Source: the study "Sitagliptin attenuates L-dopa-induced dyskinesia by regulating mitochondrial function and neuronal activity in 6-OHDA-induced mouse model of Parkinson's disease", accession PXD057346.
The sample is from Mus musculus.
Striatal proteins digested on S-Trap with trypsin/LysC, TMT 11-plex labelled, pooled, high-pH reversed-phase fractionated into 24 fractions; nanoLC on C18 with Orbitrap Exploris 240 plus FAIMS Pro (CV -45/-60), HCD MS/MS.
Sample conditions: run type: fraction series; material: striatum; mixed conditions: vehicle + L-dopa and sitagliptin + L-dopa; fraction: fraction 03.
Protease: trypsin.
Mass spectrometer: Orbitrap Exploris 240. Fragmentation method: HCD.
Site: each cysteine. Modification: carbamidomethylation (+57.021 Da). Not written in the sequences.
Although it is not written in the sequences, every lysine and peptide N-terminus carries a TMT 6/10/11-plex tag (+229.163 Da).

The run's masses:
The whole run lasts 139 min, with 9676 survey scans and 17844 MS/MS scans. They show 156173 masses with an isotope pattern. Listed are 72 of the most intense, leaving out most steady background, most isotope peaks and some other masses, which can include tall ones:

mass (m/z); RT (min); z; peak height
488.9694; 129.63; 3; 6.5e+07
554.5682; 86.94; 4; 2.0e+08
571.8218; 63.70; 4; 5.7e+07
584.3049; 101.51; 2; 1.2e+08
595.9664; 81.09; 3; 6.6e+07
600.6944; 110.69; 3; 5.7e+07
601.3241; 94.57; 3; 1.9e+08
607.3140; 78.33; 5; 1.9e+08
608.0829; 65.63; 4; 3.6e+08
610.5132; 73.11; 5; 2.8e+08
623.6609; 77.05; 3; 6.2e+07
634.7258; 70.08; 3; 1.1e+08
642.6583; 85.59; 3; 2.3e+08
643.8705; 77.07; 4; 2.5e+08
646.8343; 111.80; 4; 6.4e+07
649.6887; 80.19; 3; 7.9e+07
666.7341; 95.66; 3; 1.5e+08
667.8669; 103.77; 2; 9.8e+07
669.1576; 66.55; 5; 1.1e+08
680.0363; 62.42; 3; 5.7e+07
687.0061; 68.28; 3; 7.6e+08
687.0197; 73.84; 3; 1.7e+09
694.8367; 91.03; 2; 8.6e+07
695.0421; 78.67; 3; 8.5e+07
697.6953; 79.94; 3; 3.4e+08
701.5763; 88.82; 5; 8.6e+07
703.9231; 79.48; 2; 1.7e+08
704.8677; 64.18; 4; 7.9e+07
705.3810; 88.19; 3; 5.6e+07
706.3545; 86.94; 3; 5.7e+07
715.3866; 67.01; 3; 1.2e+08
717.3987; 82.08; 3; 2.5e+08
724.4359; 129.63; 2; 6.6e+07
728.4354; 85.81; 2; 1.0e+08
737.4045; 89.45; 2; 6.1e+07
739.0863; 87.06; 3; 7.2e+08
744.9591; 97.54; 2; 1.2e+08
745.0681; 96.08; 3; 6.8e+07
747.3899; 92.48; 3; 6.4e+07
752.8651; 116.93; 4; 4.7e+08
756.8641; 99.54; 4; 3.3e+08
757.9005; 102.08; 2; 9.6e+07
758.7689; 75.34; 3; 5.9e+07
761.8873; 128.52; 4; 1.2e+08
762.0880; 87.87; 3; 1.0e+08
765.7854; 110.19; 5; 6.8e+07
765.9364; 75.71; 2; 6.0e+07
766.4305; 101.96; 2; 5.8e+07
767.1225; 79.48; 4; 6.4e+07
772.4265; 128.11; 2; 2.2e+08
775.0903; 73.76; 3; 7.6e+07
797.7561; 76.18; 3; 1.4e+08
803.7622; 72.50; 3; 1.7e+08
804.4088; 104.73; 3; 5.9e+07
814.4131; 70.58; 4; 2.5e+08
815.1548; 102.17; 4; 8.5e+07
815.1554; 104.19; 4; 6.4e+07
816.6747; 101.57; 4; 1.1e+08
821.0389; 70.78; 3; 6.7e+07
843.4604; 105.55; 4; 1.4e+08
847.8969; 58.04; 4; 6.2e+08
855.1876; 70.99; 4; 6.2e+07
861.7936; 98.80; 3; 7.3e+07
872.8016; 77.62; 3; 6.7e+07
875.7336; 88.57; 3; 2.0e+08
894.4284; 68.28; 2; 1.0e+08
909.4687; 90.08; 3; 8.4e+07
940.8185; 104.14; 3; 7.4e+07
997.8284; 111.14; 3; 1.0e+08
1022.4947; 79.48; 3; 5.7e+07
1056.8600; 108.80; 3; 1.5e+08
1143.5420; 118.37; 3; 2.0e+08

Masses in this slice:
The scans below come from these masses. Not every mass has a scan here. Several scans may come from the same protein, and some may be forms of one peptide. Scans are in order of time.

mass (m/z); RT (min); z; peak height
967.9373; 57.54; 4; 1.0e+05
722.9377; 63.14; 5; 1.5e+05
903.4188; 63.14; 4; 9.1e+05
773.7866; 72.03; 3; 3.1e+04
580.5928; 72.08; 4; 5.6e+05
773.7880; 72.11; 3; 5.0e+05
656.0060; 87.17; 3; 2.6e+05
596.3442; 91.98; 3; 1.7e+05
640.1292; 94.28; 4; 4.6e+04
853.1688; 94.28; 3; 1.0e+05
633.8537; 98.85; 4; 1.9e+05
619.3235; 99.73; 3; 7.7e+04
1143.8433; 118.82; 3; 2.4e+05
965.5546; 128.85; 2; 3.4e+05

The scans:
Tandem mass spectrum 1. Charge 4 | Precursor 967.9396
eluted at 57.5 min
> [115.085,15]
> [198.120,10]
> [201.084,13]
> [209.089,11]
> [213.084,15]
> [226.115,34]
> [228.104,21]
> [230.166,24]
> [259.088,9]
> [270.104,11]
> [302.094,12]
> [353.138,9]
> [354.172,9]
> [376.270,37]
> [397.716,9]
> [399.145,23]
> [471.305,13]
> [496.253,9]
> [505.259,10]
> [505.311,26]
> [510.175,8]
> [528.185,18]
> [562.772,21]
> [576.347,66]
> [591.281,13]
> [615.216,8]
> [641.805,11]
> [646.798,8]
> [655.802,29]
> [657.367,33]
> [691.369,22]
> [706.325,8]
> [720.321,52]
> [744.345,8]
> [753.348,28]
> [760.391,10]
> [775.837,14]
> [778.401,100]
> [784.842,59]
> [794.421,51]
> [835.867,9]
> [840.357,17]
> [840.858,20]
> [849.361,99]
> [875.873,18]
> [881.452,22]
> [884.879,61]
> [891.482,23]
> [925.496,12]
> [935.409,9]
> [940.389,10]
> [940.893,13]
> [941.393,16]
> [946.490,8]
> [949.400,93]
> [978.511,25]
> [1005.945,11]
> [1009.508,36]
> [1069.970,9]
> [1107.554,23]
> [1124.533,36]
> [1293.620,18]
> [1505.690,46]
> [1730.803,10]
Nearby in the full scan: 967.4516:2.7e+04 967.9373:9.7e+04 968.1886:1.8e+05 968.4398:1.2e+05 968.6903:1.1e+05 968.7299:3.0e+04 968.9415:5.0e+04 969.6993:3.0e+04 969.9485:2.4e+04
Best match: LQGEHSQN(deam)GEEEEAEIQPQPDGEESISDAEK - secure, 99%
Peaks accounted for:
internal QP-CO 198.120
internal EA 201.084
internal PD 213.084
internal QP 226.115
intact tag 230.166
internal EE 259.088
internal PDG 270.104
internal N(deam)GE 302.094
internal QPQ 354.172
y1 376.270
b5²⁺ 397.716
internal PDGE 399.145
b2 471.305
b7-H2O²⁺ 496.253
b7²⁺ 505.259
y2 505.311
internal PDGEE 528.185
b8²⁺ 562.772
y3 576.347
b9²⁺ 591.281
internal PDGEES 615.216
b10-H2O²⁺ 646.798
b10²⁺ 655.802
b4 657.367
y4 691.369
b11²⁺ 720.321
y12-H2O²⁺ 744.345
y12²⁺ 753.348
y5-H2O 760.391
b12-H2O²⁺ 775.837
y5 778.401
b12²⁺ 784.842
b5 794.421
b13-H2O²⁺ 840.357
b13-H2O²⁺+i 840.858
b13²⁺ 849.361
b14-H2O²⁺ 875.873
b6 881.452
b14²⁺ 884.879
y6 891.482
b15-H2O²⁺ 940.389
b15-NH3²⁺ 940.893
b15-NH3²⁺+i 941.393
b15²⁺ 949.400
y7 978.511
b16²⁺ 1005.945
b7 1009.508
b17²⁺ 1069.970
y8 1107.554
b8 1124.533
y10 1293.620
y12 1505.690
y14 1730.803

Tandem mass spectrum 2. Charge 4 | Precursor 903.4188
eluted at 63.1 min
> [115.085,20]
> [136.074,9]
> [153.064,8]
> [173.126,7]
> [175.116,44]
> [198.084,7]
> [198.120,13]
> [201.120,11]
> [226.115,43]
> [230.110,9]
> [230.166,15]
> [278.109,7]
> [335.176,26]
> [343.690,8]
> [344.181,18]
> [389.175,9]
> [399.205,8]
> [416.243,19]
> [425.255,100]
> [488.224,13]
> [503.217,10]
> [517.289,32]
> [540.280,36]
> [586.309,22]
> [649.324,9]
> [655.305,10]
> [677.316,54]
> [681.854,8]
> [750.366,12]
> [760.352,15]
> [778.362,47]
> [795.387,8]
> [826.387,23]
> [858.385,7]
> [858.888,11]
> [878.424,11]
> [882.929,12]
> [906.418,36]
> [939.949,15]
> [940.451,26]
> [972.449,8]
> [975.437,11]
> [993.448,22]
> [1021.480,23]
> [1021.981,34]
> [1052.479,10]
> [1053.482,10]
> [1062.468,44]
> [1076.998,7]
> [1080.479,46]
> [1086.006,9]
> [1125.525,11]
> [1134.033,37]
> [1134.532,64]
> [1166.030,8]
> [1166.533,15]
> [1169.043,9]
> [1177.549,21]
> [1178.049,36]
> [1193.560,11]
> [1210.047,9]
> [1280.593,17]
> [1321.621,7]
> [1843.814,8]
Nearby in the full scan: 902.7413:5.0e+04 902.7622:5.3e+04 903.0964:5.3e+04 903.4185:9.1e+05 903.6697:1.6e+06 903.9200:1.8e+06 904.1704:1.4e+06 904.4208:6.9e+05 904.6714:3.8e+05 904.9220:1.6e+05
Best match: WTCTQSSISPQYNICEQM(ox)VQIRDDHIR - secure, 99%
Peaks accounted for:
imm. Y 136.074
internal SI-CO 173.126
y1 175.116
internal PQ-CO 198.120
internal SI 201.120
internal PQ 226.115
internal TQ 230.110
intact tag 230.166
internal YN 278.109
internal PQY 389.175
b1 416.243
y3 425.255
internal PQYN 503.217
b2 517.289
y4 540.280
a3 649.324
y5 655.305
b3 677.316
a4 750.366
b4-H2O 760.352
b4 778.362
y13-CH4SO²⁺ 826.387
y13²⁺ 858.385
y13²⁺+i 858.888
a5 878.424
b5 906.418
b6-H2O 975.437
b6 993.448
y16-CH4SO²⁺ 1021.480
y16-CH4SO²⁺+i 1021.981
a7 1052.479
y16²⁺ 1053.482
b7-H2O 1062.468
b7 1080.479
y18-CH4SO²⁺ 1134.033
y18-CH4SO²⁺+i 1134.532
y18²⁺ 1166.030
y18²⁺+i 1166.533
b8 1193.560
b9 1280.593

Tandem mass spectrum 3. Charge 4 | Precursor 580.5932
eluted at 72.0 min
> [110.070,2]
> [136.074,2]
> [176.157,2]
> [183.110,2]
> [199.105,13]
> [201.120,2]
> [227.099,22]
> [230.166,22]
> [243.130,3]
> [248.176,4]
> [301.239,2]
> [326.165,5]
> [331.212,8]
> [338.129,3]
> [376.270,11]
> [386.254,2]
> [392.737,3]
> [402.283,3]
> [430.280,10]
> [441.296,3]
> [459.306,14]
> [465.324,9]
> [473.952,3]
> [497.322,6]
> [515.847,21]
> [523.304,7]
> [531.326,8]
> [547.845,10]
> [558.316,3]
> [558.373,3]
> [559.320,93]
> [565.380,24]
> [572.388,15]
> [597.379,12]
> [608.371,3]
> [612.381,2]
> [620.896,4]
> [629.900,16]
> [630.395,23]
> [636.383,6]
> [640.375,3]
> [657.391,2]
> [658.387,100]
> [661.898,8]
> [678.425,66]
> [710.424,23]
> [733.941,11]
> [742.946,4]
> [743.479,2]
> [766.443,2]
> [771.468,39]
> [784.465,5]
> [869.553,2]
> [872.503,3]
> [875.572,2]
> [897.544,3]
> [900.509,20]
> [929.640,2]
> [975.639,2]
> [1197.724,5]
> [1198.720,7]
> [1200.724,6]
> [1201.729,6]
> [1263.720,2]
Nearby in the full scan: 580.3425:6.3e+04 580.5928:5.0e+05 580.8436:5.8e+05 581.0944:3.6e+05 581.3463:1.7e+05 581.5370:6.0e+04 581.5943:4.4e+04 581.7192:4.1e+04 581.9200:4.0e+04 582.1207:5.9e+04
Best match: TVEVLEPEVTKLM(ox)K - secure, 99%
Peaks accounted for:
internal VT-H2O 183.110
internal EP-CO 199.105
internal VT 201.120
internal EP 227.099
intact tag 230.166
internal LE 243.130
internal PEV 326.165
b1 331.212
y1 376.270
a2 402.283
b2 430.280
y2-CH4SO 459.306
y4-CH4SO²⁺ 465.324
y8³⁺ 473.952
y4²⁺ 497.322
y5-CH4SO²⁺ 515.847
y2 523.304
a3 531.326
y5²⁺ 547.845
internal VTK 558.373
b3 559.320
y6-CH4SO²⁺ 565.380
y3-CH4SO 572.388
y6²⁺ 597.379
y7-CH4SO²⁺ 629.900
a4 630.395
y3 636.383
b4-H2O 640.375
b4 658.387
y7²⁺ 661.898
y8-CH4SO²⁺ 678.425
y8²⁺ 710.424
a5 743.479
b5 771.468
internal PEVTK 784.465
y11-NH3²⁺ 872.503
internal PEVTKL 897.544
b6 900.509
y4-CH4SO 929.640

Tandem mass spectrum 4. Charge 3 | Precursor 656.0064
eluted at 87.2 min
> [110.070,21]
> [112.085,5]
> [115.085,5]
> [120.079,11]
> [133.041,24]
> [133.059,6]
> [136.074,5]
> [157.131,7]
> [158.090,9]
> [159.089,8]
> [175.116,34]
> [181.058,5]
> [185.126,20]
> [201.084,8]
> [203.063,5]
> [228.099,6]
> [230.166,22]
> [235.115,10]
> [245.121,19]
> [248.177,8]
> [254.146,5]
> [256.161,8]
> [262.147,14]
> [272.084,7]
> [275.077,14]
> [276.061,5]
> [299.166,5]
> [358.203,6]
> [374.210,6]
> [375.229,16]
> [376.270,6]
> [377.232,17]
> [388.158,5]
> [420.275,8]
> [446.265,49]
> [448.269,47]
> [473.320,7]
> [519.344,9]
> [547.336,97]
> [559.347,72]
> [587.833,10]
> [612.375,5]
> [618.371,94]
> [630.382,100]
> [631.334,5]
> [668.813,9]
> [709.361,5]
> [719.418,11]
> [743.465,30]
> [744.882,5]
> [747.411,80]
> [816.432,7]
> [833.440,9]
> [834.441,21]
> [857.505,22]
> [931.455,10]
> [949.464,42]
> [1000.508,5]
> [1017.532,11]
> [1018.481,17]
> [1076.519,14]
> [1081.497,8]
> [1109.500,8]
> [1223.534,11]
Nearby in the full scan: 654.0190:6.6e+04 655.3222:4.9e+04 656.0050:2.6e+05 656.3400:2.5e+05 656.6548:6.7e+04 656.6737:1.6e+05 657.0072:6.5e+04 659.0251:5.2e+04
Best match: FAVAESDCNLAIALSR - secure, 99%
Peaks accounted for:
imm. R-NH3 112.085
imm. F 120.079
imm. C(cam) 133.041
internal LA-CO 157.131
y1-NH3 158.090
y1 175.116
internal LA 185.126
internal AE 201.084
internal SD 203.063
intact tag 230.166
y2-NH3 245.121
internal AIA 256.161
y2 262.147
internal CN 275.077
internal DC 276.061
internal NLA 299.166
y3-NH3 358.203
y3 375.229
b1 377.232
internal CNL 388.158
a2 420.275
y4 446.265
b2 448.269
a3 519.344
b3 547.336
y5 559.347
y6-H2O 612.375
b4 618.371
y6 630.382
a5 719.418
y7 743.465
b5 747.411
b6-H2O 816.432
b6 834.441
y8 857.505
b7-H2O 931.455
b7 949.464
y9-NH3 1000.508
y9 1017.532
a8 1081.497
b8 1109.500
b9 1223.534

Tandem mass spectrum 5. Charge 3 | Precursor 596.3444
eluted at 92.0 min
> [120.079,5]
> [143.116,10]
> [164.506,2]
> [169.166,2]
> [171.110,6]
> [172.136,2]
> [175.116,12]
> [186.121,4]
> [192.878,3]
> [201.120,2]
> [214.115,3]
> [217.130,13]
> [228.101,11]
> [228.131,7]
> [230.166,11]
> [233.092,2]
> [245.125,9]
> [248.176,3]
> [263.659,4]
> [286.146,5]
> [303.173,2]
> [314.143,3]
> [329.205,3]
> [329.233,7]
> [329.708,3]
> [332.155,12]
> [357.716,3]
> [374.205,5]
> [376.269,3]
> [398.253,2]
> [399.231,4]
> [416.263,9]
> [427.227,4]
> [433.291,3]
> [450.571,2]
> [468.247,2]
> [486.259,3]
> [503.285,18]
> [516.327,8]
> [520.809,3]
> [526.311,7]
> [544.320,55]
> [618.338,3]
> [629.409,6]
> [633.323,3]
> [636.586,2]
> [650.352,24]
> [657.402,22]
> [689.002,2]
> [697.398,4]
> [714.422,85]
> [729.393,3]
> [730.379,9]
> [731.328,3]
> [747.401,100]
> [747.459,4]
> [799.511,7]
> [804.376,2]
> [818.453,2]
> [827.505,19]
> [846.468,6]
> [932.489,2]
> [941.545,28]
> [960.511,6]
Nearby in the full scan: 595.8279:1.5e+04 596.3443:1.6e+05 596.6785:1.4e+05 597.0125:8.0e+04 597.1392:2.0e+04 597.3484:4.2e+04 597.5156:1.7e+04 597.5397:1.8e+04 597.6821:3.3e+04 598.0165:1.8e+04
Best match: VSQLGLNVPFSLQR - secure, 99%
Peaks accounted for:
imm. F 120.079
internal LG-CO 143.116
internal LG 171.110
y1 175.116
internal NV-CO 186.121
internal SL 201.120
internal NV 214.115
internal PF-CO 217.130
internal LN 228.131
intact tag 230.166
internal PF 245.125
y2-NH3 286.146
y2 303.173
internal PFS-H2O 314.143
b1 329.233
internal PFS 332.155
y6²⁺ 374.205
b2-H2O 398.253
y3-NH3 399.231
b2 416.263
y4-NH3 486.259
y4 503.285
a3 516.327
b3-H2O 526.311
b3 544.320
a4 629.409
y5-NH3 633.323
y5 650.352
b4 657.402
b5-NH3 697.398
b5 714.422
y6-H2O 729.393
y6-NH3 730.379
y6 747.401
a6 799.511
b6 827.505
y7 846.468
b7 941.545
y8 960.511

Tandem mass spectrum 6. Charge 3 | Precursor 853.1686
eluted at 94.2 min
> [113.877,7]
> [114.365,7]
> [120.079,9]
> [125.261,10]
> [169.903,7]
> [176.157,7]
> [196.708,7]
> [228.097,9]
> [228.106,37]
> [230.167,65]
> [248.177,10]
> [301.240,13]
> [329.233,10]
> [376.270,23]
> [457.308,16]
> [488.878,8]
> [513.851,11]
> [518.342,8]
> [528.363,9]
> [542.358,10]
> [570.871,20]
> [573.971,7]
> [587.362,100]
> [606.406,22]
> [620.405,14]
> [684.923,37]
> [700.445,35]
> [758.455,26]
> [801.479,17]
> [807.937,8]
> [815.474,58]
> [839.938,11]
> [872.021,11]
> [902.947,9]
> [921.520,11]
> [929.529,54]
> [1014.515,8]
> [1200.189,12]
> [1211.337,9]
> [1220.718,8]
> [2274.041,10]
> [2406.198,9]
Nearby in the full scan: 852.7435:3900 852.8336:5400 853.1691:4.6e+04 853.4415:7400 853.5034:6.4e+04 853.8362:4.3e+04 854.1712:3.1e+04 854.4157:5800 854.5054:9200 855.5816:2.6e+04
Best match: VLNKLGGVEFNIDLPNK - secure, 99%
Peaks accounted for:
imm. F 120.079
intact tag 230.167
a1 301.240
b1 329.233
y1 376.270
b4²⁺ 457.308
b5²⁺ 513.851
a3 528.363
b6²⁺ 542.358
b7²⁺ 570.871
y3 587.362
b8²⁺ 620.405
b9²⁺ 684.923
y4 700.445
b10²⁺ 758.455
y5 815.474
b12²⁺ 872.021
b13²⁺ 929.529

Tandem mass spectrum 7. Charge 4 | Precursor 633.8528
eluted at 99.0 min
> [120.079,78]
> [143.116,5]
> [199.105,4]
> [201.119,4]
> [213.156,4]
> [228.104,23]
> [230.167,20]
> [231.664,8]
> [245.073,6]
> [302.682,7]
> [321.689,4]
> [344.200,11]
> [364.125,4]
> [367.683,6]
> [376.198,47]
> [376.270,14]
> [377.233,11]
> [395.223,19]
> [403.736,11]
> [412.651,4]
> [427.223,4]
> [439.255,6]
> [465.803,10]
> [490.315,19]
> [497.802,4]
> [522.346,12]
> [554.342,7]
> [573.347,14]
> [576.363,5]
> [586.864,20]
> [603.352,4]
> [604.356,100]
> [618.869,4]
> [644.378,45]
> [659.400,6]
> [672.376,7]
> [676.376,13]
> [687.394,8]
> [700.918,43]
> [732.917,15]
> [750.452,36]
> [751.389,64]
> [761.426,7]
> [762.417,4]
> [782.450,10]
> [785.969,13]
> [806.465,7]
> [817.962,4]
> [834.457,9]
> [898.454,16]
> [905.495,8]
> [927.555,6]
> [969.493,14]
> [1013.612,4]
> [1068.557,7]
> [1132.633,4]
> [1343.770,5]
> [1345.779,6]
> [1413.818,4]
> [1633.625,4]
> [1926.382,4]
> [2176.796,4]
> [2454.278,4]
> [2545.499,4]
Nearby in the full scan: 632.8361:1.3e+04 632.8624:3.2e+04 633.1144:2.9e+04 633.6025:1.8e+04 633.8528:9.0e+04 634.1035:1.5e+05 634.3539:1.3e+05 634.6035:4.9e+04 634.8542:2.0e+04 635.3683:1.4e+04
Best match: FINM(ox)FAVLDELKNM(ox)K - secure, 99%
Peaks accounted for:
imm. F 120.079
internal VL 213.156
intact tag 230.167
internal DE 245.073
y1 376.270
b1 377.233
y4-CH4SO²⁺ 465.803
b2 490.315
y4²⁺ 497.802
y5-CH4SO²⁺ 522.346
y5²⁺ 554.342
y3-CH4SO 573.347
a3 576.363
y6-CH4SO²⁺ 586.864
b3 604.356
y6²⁺ 618.869
y7-CH4SO²⁺ 644.378
y7²⁺ 676.376
b4-CH4SO 687.394
y8-CH4SO²⁺ 700.918
y8²⁺ 732.917
y9-CH4SO²⁺ 750.452
b4 751.389
y9²⁺ 782.450
y10-CH4SO²⁺ 785.969
y10²⁺ 817.962
b5-CH4SO 834.457
b5 898.454
b6-CH4SO 905.495
b6 969.493
b7 1068.557

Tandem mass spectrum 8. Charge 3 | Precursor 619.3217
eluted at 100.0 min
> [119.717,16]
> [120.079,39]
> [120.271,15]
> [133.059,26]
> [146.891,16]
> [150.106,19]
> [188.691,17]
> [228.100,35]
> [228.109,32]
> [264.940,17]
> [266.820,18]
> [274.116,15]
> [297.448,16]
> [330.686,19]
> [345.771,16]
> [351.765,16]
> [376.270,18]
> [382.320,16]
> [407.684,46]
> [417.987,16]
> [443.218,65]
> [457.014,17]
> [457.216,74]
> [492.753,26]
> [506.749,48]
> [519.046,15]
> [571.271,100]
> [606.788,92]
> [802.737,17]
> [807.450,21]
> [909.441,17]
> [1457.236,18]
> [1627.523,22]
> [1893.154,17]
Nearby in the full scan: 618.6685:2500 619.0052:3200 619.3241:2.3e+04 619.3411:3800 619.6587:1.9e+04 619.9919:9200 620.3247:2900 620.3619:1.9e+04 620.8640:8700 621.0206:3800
Best match: EHM(ox)GNVVEALIALTN - probable, 90%
Peaks accounted for:
y1 133.059
b5²⁺ 407.684
b6²⁺ 457.216
b7²⁺ 506.749
b8²⁺ 571.271
b9²⁺ 606.788

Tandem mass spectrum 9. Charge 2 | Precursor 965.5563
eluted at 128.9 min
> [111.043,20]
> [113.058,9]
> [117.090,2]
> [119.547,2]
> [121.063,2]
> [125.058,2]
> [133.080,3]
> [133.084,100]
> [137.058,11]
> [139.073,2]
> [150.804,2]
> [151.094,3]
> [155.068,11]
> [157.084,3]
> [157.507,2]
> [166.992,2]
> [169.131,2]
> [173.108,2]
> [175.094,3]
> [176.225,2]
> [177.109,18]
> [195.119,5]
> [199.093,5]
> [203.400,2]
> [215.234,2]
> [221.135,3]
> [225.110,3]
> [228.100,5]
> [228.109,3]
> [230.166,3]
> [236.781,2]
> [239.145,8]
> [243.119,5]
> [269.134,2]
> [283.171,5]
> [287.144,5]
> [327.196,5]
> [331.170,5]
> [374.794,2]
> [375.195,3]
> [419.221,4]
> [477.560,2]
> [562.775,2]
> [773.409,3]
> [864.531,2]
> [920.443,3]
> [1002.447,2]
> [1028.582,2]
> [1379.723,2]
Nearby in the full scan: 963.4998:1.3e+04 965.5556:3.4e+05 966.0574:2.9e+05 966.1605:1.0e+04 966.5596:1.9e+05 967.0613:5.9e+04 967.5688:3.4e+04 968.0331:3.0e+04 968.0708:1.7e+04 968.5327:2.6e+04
Best match: no reliable match

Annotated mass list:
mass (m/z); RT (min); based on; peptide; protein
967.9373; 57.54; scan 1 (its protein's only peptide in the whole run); LQGEHSQN(deam)GEEEEAEIQPQPDGEESISDAEK; Rilpl1 (rests on one peptide)
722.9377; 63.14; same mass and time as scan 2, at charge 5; WTCTQSSISPQYNICEQM(ox)VQIRDDHIR; Cyfip2
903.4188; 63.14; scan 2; WTCTQSSISPQYNICEQM(ox)VQIRDDHIR; Cyfip2
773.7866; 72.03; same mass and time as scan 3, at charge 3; TVEVLEPEVTKLM(ox)K; Cyfip2
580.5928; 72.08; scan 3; TVEVLEPEVTKLM(ox)K; Cyfip2
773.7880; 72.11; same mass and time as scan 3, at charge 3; TVEVLEPEVTKLM(ox)K; Cyfip2
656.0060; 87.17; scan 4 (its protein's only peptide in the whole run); FAVAESDCNLAIALSR; Rpap3 (rests on one peptide)
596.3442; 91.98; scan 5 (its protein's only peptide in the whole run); VSQLGLNVPFSLQR; Pgcka1 (rests on one peptide)
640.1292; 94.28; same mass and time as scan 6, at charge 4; VLNKLGGVEFNIDLPNK; Atox1
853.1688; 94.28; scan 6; VLNKLGGVEFNIDLPNK; Atox1
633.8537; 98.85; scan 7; FINM(ox)FAVLDELKNM(ox)K; Cyfip2 (or a close relative)
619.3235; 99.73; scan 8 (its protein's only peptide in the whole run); EHM(ox)GNVVEALIALTN; Hypk (rests on one peptide)
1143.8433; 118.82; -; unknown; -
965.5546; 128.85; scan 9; unknown; -

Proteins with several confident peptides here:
- Scans 2, 3 and 7: 3 peptides of Cytoplasmic FMR1-interacting protein 2 (Cyfip2, Q5SQX6). These scans cover residues 111-124, 164-178 and 332-358 of its 1253 residues. 1 of the peptides could also come from a close relative.